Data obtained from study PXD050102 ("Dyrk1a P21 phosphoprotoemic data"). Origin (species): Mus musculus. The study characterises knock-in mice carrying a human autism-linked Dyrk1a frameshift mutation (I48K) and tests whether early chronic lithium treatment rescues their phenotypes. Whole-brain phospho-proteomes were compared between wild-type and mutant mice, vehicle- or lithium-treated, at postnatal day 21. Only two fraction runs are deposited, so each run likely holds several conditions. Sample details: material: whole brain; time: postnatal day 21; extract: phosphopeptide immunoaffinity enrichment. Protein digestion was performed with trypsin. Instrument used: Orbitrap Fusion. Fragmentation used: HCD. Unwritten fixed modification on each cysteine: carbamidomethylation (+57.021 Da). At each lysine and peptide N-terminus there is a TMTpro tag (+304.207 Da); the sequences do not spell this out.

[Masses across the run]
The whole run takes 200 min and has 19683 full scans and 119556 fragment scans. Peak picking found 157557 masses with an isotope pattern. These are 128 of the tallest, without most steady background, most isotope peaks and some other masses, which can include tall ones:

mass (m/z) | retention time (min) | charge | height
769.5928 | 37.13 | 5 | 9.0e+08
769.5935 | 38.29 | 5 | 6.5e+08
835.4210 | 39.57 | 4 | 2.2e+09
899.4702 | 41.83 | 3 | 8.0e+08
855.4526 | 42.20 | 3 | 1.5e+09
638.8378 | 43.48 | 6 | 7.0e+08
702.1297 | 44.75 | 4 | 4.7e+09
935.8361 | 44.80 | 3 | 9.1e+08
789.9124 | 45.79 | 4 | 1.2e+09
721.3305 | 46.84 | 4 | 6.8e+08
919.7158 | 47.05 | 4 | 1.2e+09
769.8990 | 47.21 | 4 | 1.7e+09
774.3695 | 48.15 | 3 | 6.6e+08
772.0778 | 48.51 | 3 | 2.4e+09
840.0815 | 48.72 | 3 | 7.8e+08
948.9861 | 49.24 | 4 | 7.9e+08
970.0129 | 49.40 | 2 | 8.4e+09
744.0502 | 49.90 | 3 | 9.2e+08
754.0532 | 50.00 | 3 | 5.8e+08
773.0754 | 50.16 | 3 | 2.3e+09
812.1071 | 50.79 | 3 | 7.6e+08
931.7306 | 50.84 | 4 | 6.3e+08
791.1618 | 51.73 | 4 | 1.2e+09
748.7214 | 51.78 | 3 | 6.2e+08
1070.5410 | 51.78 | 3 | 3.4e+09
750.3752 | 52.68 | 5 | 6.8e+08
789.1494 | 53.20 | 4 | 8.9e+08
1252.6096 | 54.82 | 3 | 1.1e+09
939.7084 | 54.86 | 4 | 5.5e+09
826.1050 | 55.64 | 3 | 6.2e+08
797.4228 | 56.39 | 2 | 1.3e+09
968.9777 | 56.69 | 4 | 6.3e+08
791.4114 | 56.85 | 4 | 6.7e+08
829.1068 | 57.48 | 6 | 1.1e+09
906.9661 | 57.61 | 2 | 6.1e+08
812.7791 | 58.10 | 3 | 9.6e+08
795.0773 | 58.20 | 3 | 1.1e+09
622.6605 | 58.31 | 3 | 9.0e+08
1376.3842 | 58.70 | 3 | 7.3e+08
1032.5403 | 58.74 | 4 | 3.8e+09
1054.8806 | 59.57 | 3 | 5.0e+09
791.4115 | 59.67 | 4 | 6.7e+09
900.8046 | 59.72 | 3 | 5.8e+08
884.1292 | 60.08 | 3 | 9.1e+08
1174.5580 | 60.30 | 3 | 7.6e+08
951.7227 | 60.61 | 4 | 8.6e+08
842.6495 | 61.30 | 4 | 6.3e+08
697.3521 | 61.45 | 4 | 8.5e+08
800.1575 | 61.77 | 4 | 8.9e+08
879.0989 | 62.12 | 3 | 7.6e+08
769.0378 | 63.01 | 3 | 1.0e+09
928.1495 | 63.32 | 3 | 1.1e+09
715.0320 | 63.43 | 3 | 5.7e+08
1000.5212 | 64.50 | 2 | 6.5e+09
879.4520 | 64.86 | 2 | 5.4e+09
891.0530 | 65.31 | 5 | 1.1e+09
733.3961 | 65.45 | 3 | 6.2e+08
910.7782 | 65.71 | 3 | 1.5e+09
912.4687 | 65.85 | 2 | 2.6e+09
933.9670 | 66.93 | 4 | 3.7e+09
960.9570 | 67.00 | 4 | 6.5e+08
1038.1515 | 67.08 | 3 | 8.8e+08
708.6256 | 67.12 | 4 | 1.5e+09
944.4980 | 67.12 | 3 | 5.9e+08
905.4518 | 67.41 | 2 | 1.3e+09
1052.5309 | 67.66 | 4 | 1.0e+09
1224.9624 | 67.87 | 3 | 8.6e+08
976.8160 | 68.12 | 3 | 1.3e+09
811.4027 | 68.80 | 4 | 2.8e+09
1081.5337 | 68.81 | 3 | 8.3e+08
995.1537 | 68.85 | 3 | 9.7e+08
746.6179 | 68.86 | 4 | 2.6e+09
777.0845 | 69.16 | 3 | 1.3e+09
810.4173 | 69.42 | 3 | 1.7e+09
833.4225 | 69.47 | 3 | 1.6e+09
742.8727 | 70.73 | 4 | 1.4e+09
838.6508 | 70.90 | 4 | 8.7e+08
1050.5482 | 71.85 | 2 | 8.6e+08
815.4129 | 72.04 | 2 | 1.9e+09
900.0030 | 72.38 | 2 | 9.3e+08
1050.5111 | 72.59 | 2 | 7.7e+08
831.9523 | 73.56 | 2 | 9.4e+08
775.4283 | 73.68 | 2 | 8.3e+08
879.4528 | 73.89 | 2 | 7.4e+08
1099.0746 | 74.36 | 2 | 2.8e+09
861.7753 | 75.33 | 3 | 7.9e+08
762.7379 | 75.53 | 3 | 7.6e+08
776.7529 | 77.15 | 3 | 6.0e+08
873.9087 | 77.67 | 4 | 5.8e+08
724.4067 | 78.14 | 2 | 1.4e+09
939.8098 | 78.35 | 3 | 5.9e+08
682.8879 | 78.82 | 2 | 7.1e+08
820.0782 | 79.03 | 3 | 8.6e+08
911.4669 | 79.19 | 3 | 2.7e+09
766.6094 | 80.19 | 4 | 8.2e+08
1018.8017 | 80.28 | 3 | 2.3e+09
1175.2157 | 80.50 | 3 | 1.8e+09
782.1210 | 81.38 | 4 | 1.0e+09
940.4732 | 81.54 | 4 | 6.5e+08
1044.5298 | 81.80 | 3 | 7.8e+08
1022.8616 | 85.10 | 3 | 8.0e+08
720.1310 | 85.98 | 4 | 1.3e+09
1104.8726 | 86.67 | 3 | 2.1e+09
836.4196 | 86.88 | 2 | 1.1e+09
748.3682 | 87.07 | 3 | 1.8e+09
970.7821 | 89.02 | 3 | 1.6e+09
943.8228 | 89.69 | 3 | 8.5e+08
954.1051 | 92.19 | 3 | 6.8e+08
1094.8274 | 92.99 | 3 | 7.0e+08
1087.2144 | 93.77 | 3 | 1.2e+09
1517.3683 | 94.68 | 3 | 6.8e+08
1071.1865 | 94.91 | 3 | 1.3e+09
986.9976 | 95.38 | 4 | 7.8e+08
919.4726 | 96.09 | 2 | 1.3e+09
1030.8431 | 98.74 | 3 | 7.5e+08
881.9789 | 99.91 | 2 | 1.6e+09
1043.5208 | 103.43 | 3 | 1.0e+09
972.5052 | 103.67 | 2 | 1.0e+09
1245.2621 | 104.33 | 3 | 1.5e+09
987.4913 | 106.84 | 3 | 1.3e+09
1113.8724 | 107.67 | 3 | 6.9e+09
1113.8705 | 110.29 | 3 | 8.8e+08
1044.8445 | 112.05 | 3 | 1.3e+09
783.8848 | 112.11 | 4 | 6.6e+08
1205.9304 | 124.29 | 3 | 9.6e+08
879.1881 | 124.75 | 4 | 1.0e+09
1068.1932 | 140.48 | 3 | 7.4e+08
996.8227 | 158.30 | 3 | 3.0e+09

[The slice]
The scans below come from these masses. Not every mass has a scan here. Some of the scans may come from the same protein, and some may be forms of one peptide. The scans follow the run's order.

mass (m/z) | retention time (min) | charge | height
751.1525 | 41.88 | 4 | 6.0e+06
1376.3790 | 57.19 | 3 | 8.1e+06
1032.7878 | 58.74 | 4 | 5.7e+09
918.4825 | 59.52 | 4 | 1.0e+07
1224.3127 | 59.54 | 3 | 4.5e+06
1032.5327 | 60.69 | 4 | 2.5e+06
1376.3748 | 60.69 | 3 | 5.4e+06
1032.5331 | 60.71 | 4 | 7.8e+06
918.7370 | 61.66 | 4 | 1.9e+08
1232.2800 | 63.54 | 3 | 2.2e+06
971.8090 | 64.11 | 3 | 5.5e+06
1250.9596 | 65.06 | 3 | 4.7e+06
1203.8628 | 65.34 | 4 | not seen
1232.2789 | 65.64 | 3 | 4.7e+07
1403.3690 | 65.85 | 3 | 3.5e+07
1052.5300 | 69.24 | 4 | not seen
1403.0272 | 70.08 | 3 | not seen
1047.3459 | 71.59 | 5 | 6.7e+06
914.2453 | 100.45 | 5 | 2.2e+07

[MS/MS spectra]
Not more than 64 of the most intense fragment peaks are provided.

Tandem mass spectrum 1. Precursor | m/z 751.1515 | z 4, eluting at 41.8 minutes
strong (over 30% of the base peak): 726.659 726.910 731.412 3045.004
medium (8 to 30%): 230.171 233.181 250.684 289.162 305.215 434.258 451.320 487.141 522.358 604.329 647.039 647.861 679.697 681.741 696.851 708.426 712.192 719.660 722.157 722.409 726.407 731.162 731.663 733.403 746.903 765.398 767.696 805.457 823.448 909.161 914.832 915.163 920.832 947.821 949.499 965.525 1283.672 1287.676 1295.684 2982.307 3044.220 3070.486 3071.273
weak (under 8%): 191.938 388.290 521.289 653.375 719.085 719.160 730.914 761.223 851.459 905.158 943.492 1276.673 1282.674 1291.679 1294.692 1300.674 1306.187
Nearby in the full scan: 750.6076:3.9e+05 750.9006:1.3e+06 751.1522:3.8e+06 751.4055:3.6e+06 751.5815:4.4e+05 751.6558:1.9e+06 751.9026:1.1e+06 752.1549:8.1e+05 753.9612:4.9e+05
Peptide: EST(ph)EEKPKDAADGEAK
Confidence: 95%
Other contenders: ES(ph)TEEKPKDAADGEAK (confidence 5%)
Positional isomers that this scan does not fully resolve.
From: Brain acid soluble protein 1 (Basp1, Q91XV3)
Annotation (best match): whole tag 305.215, b1+ 434.258, y1+ 451.320, b2+ 521.289, y2+ 522.358, b3-H3PO4+ 604.329, b6-H3PO4++ 647.861, b9+++ 679.697, b6++ 696.851, y4+ 708.426, parent-H3PO4++++ 726.659, parent-H3PO4++++ iso1 726.910, parent-NH3++++ 746.903, b12+++ 765.398, y10++ 805.457, y5+ 823.448, y7+ 965.525

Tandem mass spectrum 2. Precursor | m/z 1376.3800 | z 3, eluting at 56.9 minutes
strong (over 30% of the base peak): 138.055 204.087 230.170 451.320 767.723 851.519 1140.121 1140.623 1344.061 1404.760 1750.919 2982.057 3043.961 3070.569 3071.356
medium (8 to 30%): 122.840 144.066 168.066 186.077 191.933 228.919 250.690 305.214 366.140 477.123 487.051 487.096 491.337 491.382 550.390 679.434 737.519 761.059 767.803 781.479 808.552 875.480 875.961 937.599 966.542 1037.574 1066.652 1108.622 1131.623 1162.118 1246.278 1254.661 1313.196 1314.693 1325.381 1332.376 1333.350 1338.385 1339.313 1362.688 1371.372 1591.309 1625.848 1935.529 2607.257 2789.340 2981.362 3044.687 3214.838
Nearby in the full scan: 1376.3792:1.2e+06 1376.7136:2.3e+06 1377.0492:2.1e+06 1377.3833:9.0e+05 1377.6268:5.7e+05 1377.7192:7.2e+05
Peptide: KAEGAGTEEEGT(ph)PKESEPQAAADATEVK
Confidence: 75%
Other contenders: KAEGAGT(ph)EEEGTPKESEPQAAADATEVK (confidence 15%)
Positional isomers that this scan does not fully resolve.
From: Brain acid soluble protein 1 (Basp1, Q91XV3)
Annotation (best match): whole tag 305.214, y1+ 451.320, y2+ 550.390, y3+ 679.434, b1+ 737.519, b2+ 808.552, y5+ 851.519, int PKESE 875.480, b12-H3PO4++ 875.961, b3+ 937.599, y6+ 966.542, y7+ 1037.574, y8+ 1108.622, y16-NH3++ 1131.623, y16++ 1140.121, b14-H3PO4++ 1140.623, b17-H3PO4++ 1313.196, y11+ 1404.760, b12-H3PO4+ 1750.919

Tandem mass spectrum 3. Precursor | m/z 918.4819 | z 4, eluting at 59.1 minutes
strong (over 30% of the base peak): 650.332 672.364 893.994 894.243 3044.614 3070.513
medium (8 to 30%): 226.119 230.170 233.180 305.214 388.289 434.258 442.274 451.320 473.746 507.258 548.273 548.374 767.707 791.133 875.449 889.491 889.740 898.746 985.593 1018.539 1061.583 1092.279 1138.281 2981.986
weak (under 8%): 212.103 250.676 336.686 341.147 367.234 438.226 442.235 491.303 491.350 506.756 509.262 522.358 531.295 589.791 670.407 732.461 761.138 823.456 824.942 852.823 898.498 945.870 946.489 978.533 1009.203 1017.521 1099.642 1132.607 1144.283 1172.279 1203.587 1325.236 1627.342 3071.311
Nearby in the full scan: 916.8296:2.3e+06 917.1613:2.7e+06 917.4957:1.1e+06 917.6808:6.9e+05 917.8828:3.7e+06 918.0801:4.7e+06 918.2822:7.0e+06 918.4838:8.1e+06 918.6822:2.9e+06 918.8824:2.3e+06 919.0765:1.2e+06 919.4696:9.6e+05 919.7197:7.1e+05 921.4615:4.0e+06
Peptide: ESEPQAAADATEVKES(ph)TEEKPK
Confidence: 95%
From: Brain acid soluble protein 1 (Basp1, Q91XV3)
Annotation: whole tag 305.214, b1+ 434.258, y1+ 451.320, y2+ 548.374, b3+ 650.332, y6++ 670.407, y13+++ 823.456, b5+ 875.449, parent-H3PO4++++ 893.994, parent-H3PO4++++ iso1 894.243, b6+ 946.489, y9-H3PO4++ 985.593, b7+ 1017.521, b14++ 1018.539, y11-H3PO4++ 1099.642, b9+ 1203.587

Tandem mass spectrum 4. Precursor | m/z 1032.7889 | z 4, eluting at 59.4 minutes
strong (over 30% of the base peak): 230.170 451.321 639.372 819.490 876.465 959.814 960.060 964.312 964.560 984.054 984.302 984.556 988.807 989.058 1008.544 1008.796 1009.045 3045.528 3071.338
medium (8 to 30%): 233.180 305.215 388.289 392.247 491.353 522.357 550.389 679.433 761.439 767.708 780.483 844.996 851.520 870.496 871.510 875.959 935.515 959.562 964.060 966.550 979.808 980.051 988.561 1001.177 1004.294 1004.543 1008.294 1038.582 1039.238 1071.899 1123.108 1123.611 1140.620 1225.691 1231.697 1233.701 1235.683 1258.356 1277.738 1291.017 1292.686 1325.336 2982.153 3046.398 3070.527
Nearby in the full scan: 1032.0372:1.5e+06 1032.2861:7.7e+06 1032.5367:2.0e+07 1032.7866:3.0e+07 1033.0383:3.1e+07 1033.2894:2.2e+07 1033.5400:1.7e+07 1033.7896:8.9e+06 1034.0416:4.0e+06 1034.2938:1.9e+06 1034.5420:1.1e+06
Peptide: KAEGAGTEEEGT(ph)PKESEPQAAADATEVK as its M+1 isotope
Confidence: 40%
Other contenders: KAEGAGT(ph)EEEGTPKESEPQAAADATEVK as its M+1 isotope (confidence 30%); KAEGAGTEEEGT(ph)PKESEPQ(deam)AAADATEVK (confidence 15%)
From: Brain acid soluble protein 1 (Basp1, Q91XV3)
Annotation (best match): whole tag 305.215, y1+ 451.321, y2+ 550.389, y3+ 679.433, y4+ 780.483, y5+ 851.520, b12-H3PO4++ 875.959, b12-H3PO4++ iso1 876.465, y6+ 966.550

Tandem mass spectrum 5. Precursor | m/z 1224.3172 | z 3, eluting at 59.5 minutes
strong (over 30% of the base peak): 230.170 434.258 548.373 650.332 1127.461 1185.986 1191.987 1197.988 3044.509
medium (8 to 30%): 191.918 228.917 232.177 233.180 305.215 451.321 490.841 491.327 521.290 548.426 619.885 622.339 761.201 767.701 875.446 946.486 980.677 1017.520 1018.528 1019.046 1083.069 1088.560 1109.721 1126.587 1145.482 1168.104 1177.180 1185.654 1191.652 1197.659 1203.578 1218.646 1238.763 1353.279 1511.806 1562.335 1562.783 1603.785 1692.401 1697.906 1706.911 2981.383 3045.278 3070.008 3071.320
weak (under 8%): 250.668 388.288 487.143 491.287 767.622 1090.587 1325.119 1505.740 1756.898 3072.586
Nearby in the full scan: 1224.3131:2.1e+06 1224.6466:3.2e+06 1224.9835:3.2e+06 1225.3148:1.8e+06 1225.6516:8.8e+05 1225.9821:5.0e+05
Same neutral mass as scan 3, in a different charge state and at about the same time. A modification may sit on another residue here, which would move the fragments between the two sites. The peaks in common include scan 3's b1+, b3+, b5+, b6+, b7+, b9+, y1+ and y2+.
Peptide: ESEPQAAADATEVKEST(ph)EEKPK
Confidence: 85%
Other contenders: ESEPQAAADATEVKES(ph)TEEKPK (confidence 15%)
Positional isomers that this scan does not fully resolve.
From: Brain acid soluble protein 1 (Basp1, Q91XV3)
Annotation (best match): whole tag 305.215, b1+ 434.258, y1+ 451.321, y3++ 490.841, b2+ 521.290, y2+ 548.373, y5++ 619.885, a3+ 622.339, b3+ 650.332, b5+ 875.446, b6+ 946.486, y3+ 980.677, b7+ 1017.520, b15++ 1083.069, b8+ 1088.560, y4+ 1109.721, b16++ 1126.587, b17-H3PO4++ 1168.104, parent-H3PO4+++ 1191.652, b9+ 1203.578, parent-NH3+++ 1218.646, y5+ 1238.763, b13+ 1603.785

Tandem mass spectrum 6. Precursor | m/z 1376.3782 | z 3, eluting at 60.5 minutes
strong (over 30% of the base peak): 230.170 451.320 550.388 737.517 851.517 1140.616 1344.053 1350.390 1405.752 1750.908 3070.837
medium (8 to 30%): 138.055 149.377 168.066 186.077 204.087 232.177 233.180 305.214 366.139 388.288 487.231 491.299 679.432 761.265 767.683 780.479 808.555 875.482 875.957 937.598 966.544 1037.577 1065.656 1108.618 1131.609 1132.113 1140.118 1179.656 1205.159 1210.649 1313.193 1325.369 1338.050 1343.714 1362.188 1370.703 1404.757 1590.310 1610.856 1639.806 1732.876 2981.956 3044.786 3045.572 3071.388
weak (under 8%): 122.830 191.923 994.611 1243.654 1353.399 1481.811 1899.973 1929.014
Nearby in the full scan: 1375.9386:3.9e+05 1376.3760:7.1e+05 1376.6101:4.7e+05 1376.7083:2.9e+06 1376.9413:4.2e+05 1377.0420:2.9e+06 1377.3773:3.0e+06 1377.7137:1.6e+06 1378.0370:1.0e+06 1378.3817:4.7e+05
Peptide: KAEGAGTEEEGT(ph)PKESEPQAAADATEVK
Confidence: 99%
From: Brain acid soluble protein 1 (Basp1, Q91XV3)
Annotation: whole tag 305.214, y1+ 451.320, y2+ 550.388, y3+ 679.432, b1+ 737.517, y4+ 780.479, b2+ 808.555, y5+ 851.517, int PKESE 875.482, b12-H3PO4++ 875.957, b3+ 937.598, y6+ 966.544, b4+ 994.611, y7+ 1037.577, b5+ 1065.656, y8+ 1108.618, y16-NH3++ 1131.609, y16-NH3++ iso1 1132.113, y16++ 1140.118, y9+ 1179.656, b15-H3PO4++ 1205.159, b17-H3PO4++ 1313.193, parent-H3PO4+++ 1343.714, b17++ 1362.188, parent-NH3+++ 1370.703, y11+ 1404.757, b9+ 1481.811, b10+ 1610.856, b12-H3PO4+ 1750.908

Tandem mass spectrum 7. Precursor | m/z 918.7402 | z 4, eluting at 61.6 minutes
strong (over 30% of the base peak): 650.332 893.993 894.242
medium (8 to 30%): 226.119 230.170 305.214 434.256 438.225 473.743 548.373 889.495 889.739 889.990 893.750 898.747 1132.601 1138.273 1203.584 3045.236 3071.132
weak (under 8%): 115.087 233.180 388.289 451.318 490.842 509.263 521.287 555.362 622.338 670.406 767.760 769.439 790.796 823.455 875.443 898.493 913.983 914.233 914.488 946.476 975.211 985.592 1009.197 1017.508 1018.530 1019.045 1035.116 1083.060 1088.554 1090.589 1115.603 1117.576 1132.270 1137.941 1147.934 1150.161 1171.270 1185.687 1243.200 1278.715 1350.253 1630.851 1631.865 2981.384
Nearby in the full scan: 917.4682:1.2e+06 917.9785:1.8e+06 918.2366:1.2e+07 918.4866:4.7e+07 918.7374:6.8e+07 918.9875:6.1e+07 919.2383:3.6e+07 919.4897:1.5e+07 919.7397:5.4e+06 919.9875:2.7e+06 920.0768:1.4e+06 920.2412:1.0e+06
Peptide: ESEPQAAADATEVKES(ph)TEEKPK as its M+1 isotope
Confidence: 98%
From: Brain acid soluble protein 1 (Basp1, Q91XV3)
Annotation: int PQ 226.119, whole tag 305.214, b1+ 434.256, y1+ 451.318, y3++ 490.842, b2+ 521.287, y2+ 548.373, y4++ 555.362, a3+ 622.338, b3+ 650.332, y6++ 670.406, y8-H3PO4++ 769.439, y13+++ 823.455, b5+ 875.443, parent-H3PO4++++ 893.993, parent-H3PO4++++ iso1 894.242, parent-H2O++++ 913.983, parent-NH3++++ 914.233, parent-NH3++++ iso1 914.488, b6+ 946.476, y9-H3PO4++ 985.592, b7+ 1017.508, b14++ 1018.530, y10-H3PO4++ 1035.116, b15++ 1083.060, b8+ 1088.554, b16-H3PO4++ 1117.576, y12-H3PO4++ 1150.161, y13-H3PO4++ 1185.687, b9+ 1203.584, y14-H3PO4++ 1243.200, y15-H3PO4++ 1278.715

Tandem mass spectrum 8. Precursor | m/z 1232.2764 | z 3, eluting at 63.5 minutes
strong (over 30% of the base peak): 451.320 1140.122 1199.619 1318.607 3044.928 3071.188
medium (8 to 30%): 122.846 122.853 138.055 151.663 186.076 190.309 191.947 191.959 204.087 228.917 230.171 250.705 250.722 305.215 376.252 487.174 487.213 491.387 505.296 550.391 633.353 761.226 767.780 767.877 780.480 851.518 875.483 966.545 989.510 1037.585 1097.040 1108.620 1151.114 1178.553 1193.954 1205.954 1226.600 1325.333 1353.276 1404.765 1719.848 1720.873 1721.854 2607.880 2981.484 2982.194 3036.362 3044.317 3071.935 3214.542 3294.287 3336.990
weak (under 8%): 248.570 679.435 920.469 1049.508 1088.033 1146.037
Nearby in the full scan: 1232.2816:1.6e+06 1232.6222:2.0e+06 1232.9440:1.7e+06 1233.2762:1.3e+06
Against scan 6, the neutral mass is about 432.31 Da lighter. Shared peaks include scan 6's y3+, y4+, y5+, y6+, y7+, y8+, y11+ and y16++. Moved by the same mass: scan 6's b2+ to 376.252 (b1+ here), b3+ to 505.296 (b2+ here), b5+ to 633.353 (b4+ here), b9+ to 1049.508 (b8+ here), b10+ to 1178.553 (b9+ here).
Peptide: AEGAGTEEEGT(ph)PKESEPQAAADATEVK
Confidence: 98%
From: Brain acid soluble protein 1 (Basp1, Q91XV3)
Annotation: whole tag 305.215, b1+ 376.252, y1+ 451.320, b2+ 505.296, y2+ 550.391, b4+ 633.353, y3+ 679.435, y4+ 780.480, y5+ 851.518, int PKESE 875.483, b7+ 920.469, y6+ 966.545, y7+ 1037.585, b8+ 1049.508, b16-H3PO4++ 1097.040, y8+ 1108.620, y16++ 1140.122, b16++ 1146.037, b9+ 1178.553, parent-H3PO4+++ 1199.619, parent-NH3+++ 1226.600, b11-H3PO4+ 1318.607, y11+ 1404.765

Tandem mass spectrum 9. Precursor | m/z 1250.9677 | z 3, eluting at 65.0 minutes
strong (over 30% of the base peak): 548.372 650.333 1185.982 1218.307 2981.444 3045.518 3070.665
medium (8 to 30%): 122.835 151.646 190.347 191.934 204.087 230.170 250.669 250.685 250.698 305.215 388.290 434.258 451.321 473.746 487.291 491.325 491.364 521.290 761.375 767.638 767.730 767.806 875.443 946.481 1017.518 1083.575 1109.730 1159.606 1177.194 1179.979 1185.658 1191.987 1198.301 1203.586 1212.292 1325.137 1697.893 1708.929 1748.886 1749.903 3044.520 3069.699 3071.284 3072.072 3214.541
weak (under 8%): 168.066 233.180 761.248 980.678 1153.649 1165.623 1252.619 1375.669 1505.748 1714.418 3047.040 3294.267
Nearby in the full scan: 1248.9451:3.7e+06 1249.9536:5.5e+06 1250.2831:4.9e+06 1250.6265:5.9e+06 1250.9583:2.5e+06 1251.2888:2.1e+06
Compared with scan 5, the neutral mass is about 79.95 Da heavier. Shared peaks include that scan's b5+, b6+, b7+, b9+, y1+, y2+, y3+ and y4+.
Peptide: ESEPQAAADATEVKES(ph)T(ph)EEKPK
Confidence: 85%
Other contenders: ESEPQAAADAT(ph)EVKES(ph)TEEKPK (confidence 10%)
Positional isomers that this scan does not fully resolve.
From: Brain acid soluble protein 1 (Basp1, Q91XV3)
Annotation (best match): whole tag 305.215, b1+ 434.258, y1+ 451.321, b2+ 521.290, y2+ 548.372, b3+ 650.333, b5+ 875.443, b6+ 946.481, y3+ 980.678, b7+ 1017.518, y4+ 1109.730, b9+ 1203.586, parent-H3PO4+++ 1218.307, b11+ 1375.669

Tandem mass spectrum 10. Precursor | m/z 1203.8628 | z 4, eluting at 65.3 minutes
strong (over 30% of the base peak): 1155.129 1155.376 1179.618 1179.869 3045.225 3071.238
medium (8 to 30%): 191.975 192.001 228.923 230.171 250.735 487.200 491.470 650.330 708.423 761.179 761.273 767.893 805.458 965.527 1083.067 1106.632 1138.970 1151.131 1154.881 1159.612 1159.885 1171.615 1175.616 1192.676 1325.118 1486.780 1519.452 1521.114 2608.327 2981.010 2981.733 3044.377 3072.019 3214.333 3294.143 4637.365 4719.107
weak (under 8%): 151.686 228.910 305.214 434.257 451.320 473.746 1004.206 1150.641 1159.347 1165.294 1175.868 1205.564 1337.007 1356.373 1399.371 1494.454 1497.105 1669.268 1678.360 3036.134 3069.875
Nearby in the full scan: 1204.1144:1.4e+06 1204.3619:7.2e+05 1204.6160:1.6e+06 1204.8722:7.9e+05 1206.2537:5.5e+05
Against scan 9, this peptide measures about 1061.54 Da heavier. Shared peaks include that scan's b1+, b3+ and y1+.
Peptide: ESEPQAAADATEVKES(ph)T(ph)EEKPKDAADGEAK
Confidence: 70%
Other contenders: ESEPQAAADAT(ph)EVKES(ph)TEEKPKDAADGEAK (confidence 10%); ESEPQAAADAT(ph)EVKEST(ph)EEKPKDAADGEAK (confidence 5%)
Positional isomers that this scan does not fully resolve.
From: Brain acid soluble protein 1 (Basp1, Q91XV3)
Annotation (best match): whole tag 305.214, b1+ 434.257, y1+ 451.320, b3+ 650.330, y4+ 708.423, y10++ 805.458, y7+ 965.527, b15++ 1083.067, y13++ 1150.641

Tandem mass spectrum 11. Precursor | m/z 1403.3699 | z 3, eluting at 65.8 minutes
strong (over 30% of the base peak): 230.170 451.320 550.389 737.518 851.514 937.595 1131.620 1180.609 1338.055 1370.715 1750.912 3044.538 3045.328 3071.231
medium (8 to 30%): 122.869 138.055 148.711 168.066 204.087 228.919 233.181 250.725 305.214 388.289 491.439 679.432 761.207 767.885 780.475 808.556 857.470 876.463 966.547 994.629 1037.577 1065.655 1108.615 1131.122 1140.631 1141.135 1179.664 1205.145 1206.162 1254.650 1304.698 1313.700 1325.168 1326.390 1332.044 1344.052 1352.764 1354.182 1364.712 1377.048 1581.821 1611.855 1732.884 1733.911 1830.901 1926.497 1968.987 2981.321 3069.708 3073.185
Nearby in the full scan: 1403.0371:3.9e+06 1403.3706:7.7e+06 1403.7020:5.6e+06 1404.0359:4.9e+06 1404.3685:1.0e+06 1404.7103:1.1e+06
Peptide: KAEGAGTEEEGT(ph)PKES(ph)EPQAAADATEVK as its M+1 isotope
Confidence: 65%
Other contenders: KAEGAGTEEEGT(ph)PKES(ph)EPQ(deam)AAADATEVK (confidence 35%)
A deamidated peptide is hard to tell from a heavier isotope of the unmodified one.
From: Brain acid soluble protein 1 (Basp1, Q91XV3)
Annotation (best match): whole tag 305.214, y1+ 451.320, y2+ 550.389, y3+ 679.432, b1+ 737.518, y4+ 780.475, b2+ 808.556, y5+ 851.514, b3+ 937.595, y6+ 966.547, b4+ 994.629, y7+ 1037.577, b5+ 1065.655, y8+ 1108.615, y16-H3PO4++ 1131.122, y16-H3PO4++ iso1 1131.620, b14-H3PO4++ 1140.631, b14-H3PO4++ iso1 1141.135, y9+ 1179.664, b14-H2O++ 1180.609, b15-H3PO4++ 1205.145, b8+ 1352.764, b12-H3PO4+ 1750.912, b12-H2O+ 1830.901

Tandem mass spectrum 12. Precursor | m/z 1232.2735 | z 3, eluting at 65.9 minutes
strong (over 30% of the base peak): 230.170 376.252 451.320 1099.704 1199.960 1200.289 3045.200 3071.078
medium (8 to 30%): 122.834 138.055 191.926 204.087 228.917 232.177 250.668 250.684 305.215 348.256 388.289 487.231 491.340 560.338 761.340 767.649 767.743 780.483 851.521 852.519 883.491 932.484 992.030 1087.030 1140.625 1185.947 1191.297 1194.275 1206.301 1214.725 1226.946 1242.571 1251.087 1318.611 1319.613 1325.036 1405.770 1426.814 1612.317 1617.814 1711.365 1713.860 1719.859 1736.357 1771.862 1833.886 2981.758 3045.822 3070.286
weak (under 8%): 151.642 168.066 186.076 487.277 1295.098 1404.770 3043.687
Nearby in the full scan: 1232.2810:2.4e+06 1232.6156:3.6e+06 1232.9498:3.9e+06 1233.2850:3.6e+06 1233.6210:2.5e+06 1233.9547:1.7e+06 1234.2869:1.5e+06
Peptide: AEGAGT(ph)EEEGTPKESEPQAAADATEVK
Confidence: 40%
Other contenders: AEGAGTEEEGT(ph)PKESEPQAAADATEVK (confidence 15%)
Positional isomers that this scan does not fully resolve.
From: Brain acid soluble protein 1 (Basp1, Q91XV3), if the peptide is right
Annotation (best match): whole tag 305.215, a1+ 348.256, b1+ 376.252, y1+ 451.320, b2-H2O+ 487.277, y4+ 780.483, y5+ 851.521, b11-H3PO4+ 1318.611, b11-H3PO4+ iso1 1319.613, y11+ 1404.770, y11+ iso1 1405.770

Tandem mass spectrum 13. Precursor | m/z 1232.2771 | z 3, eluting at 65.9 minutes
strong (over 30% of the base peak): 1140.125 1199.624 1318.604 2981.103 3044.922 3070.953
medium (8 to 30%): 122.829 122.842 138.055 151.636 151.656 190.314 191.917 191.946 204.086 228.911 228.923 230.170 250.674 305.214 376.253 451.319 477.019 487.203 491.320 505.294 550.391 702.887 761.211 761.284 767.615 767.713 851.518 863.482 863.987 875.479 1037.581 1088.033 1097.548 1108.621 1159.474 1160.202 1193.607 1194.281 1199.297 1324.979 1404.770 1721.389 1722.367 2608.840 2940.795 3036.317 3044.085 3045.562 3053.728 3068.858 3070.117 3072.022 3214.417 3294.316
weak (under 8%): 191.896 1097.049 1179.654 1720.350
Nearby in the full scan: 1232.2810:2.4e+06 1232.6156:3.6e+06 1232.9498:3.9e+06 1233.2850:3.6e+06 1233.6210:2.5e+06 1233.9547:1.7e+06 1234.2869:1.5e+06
The same precursor as scan 8, but 2 min later. A modification may sit on another residue here, which would move the fragments between the two sites. Shared peaks include that scan's b2+, y1+, y2+, y5+, y7+, y8+, y11+ and y16++.
Peptide: AEGAGT(ph)EEEGTPKESEPQAAADATEVK
Confidence: 60%
Other contenders: AEGAGTEEEGT(ph)PKESEPQAAADATEVK (confidence 30%)
Positional isomers that this scan does not fully resolve.
From: Brain acid soluble protein 1 (Basp1, Q91XV3)
Annotation (best match): whole tag 305.214, b1+ 376.253, y1+ 451.319, b2+ 505.294, y2+ 550.391, y11++ 702.887, y5+ 851.518, int PKESE 875.479, y7+ 1037.581, b16-H3PO4++ 1097.049, b16-H3PO4++ iso1 1097.548, y8+ 1108.621, y16++ 1140.125, y9+ 1179.654, parent-H3PO4+++ 1199.624, b11-H3PO4+ 1318.604, y11+ 1404.770

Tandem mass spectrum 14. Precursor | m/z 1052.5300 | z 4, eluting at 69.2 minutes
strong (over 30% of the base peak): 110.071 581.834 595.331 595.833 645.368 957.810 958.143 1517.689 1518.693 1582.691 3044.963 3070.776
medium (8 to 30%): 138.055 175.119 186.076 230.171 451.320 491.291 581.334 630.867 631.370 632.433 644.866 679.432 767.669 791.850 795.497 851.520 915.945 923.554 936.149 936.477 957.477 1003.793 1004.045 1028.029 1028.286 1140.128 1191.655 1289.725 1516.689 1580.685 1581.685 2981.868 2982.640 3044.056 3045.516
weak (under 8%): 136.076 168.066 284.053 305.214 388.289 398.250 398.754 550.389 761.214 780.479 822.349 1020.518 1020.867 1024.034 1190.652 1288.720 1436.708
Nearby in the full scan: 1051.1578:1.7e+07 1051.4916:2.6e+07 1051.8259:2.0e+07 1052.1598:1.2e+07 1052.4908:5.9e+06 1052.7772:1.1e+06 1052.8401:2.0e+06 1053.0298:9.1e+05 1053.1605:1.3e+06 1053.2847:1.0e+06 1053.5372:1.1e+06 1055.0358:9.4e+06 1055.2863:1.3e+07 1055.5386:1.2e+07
Compared with scan 6, the neutral mass is about 79.98 Da heavier. Recurring here: scan 6's y1+, y2+, y3+, y4+, y5+ and y16++.
Peptide: KAEGAGT(ph)EEEGT(ph)PKESEPQAAADATEVK
Confidence: 55%
From: Brain acid soluble protein 1 (Basp1, Q91XV3), if the peptide is right
Annotation: whole tag 305.214, y1+ 451.320, y2+ 550.389, y3+ 679.432, y4+ 780.479, y5+ 851.520, b12-H3PO4++ 915.945, parent-H3PO4++++ 1028.029, parent-H3PO4++++ iso1 1028.286, y16++ 1140.128

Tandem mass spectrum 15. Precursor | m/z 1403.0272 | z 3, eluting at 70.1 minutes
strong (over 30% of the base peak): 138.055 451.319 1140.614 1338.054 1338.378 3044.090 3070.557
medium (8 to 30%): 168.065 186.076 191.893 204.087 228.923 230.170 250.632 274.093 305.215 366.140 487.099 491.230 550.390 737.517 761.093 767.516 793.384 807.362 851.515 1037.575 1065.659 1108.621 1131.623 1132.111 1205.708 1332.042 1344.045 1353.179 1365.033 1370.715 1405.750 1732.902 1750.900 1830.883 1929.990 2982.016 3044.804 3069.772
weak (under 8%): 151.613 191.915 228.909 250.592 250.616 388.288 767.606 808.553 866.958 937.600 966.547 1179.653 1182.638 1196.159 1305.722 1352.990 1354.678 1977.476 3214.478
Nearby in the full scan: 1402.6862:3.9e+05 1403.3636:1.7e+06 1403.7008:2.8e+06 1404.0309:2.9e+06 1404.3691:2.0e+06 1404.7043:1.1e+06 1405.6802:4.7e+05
Peptide: KAEGAGT(ph)EEEGT(ph)PKESEPQAAADATEVK
Confidence: 35%
Other contenders: KAEGAGT(ph)EEEGTPKES(ph)EPQAAADATEVK (confidence 30%); KAEGAGTEEEGT(ph)PKES(ph)EPQAAADATEVK (confidence 30%)
Positional isomers that this scan does not fully resolve.
From: Brain acid soluble protein 1 (Basp1, Q91XV3)
Annotation (best match): whole tag 305.215, y1+ 451.319, y2+ 550.390, b1+ 737.517, b2+ 808.553, y5+ 851.515, b3+ 937.600, y6+ 966.547, y7+ 1037.575, b5+ 1065.659, y8+ 1108.621, y9+ 1179.653, b7-H3PO4+ 1205.708, b17-H3PO4++ 1353.179, b12-H3PO4+ 1830.883

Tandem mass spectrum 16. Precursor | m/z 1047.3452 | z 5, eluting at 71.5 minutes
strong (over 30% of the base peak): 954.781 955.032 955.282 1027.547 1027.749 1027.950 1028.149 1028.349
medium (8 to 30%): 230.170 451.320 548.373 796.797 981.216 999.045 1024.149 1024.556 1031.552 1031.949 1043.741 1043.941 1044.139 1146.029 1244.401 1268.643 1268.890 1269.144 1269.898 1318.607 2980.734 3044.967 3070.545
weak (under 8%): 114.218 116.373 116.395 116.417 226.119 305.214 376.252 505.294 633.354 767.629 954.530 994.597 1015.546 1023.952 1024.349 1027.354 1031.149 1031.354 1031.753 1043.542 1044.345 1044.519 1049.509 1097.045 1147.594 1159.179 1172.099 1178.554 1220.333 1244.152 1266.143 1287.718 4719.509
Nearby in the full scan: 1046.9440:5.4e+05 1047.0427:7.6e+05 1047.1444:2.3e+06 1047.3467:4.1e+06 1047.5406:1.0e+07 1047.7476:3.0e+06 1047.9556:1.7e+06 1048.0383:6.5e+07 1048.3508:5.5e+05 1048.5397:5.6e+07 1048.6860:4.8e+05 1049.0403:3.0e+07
Peptide: AEGAGTEEEGT(ph)PKESEPQAAADATEVKESTEEKPK as its M+1 isotope
Confidence: 85%
Other contenders: AEGAGTEEEGTPKES(ph)EPQAAADATEVKESTEEKPK as its M+1 isotope (confidence 5%)
Positional isomers that this scan does not fully resolve.
From: Brain acid soluble protein 1 (Basp1, Q91XV3)
Annotation (best match): whole tag 305.214, b1+ 376.252, y1+ 451.320, b2+ 505.294, y2+ 548.373, b4+ 633.354, y13+++ 796.797, y19+++ 981.216, y9++ 994.597, parent-H3PO4^5 1027.547, parent-H3PO4^5 iso1 1027.749, parent-H3PO4^5 iso2 1027.950, parent-H3PO4^5 iso3 1028.149, parent-H2O^5 1043.542, parent-NH3^5 1043.741, parent-NH3^5 iso1 1043.941, y10++ 1044.139, b8+ 1049.509, b16-H3PO4++ 1097.045, b16++ 1146.029, y12++ 1159.179, b9+ 1178.554, y15++ 1287.718, b11-H3PO4+ 1318.607

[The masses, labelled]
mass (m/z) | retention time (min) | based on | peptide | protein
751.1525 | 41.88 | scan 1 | EST(ph)EEKPKDAADGEAK (site uncertain) | Basp1
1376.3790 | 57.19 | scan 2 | KAEGAGTEEEGT(ph)PKESEPQAAADATEVK (site uncertain) | Basp1
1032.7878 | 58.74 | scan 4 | KAEGAGTEEEGT(ph)PKESEPQAAADATEVK as its M+1 isotope (modification uncertain) | Basp1
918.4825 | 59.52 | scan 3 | ESEPQAAADATEVKES(ph)TEEKPK | Basp1
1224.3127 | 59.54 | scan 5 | ESEPQAAADATEVKEST(ph)EEKPK (site uncertain) | Basp1
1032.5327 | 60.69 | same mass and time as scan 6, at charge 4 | KAEGAGTEEEGT(ph)PKESEPQAAADATEVK | Basp1
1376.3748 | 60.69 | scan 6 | KAEGAGTEEEGT(ph)PKESEPQAAADATEVK | Basp1
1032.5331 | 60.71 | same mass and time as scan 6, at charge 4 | KAEGAGTEEEGT(ph)PKESEPQAAADATEVK | Basp1
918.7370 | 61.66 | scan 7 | ESEPQAAADATEVKES(ph)TEEKPK as its M+1 isotope | Basp1
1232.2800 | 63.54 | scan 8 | AEGAGTEEEGT(ph)PKESEPQAAADATEVK | Basp1
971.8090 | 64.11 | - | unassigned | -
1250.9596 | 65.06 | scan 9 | ESEPQAAADATEVKES(ph)T(ph)EEKPK (site uncertain) | Basp1
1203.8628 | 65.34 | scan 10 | ESEPQAAADATEVKES(ph)T(ph)EEKPKDAADGEAK (site uncertain) | Basp1
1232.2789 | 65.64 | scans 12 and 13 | AEGAGT(ph)EEEGTPKESEPQAAADATEVK (site uncertain) | Basp1
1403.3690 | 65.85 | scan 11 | KAEGAGTEEEGT(ph)PKES(ph)EPQAAADATEVK as its M+1 isotope (uncertain) | Basp1
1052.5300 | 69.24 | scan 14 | KAEGAGT(ph)EEEGT(ph)PKESEPQAAADATEVK (uncertain) | Basp1, if the peptide is right
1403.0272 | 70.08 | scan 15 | KAEGAGT(ph)EEEGT(ph)PKESEPQAAADATEVK (site uncertain) | Basp1
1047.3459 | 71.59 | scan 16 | AEGAGTEEEGT(ph)PKESEPQAAADATEVKESTEEKPK as its M+1 isotope (site uncertain) | Basp1
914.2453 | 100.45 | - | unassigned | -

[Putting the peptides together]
- Scans 1, 2, 3, 4, 5, 6, 7, 8, 9, 10, 11, 13, 15 and 16: 6 peptides of Brain acid soluble protein 1 (Basp1, Q91XV3). These scans cover residues 25-68 of its 226 residues. Scans 12 and 14 may belong here too.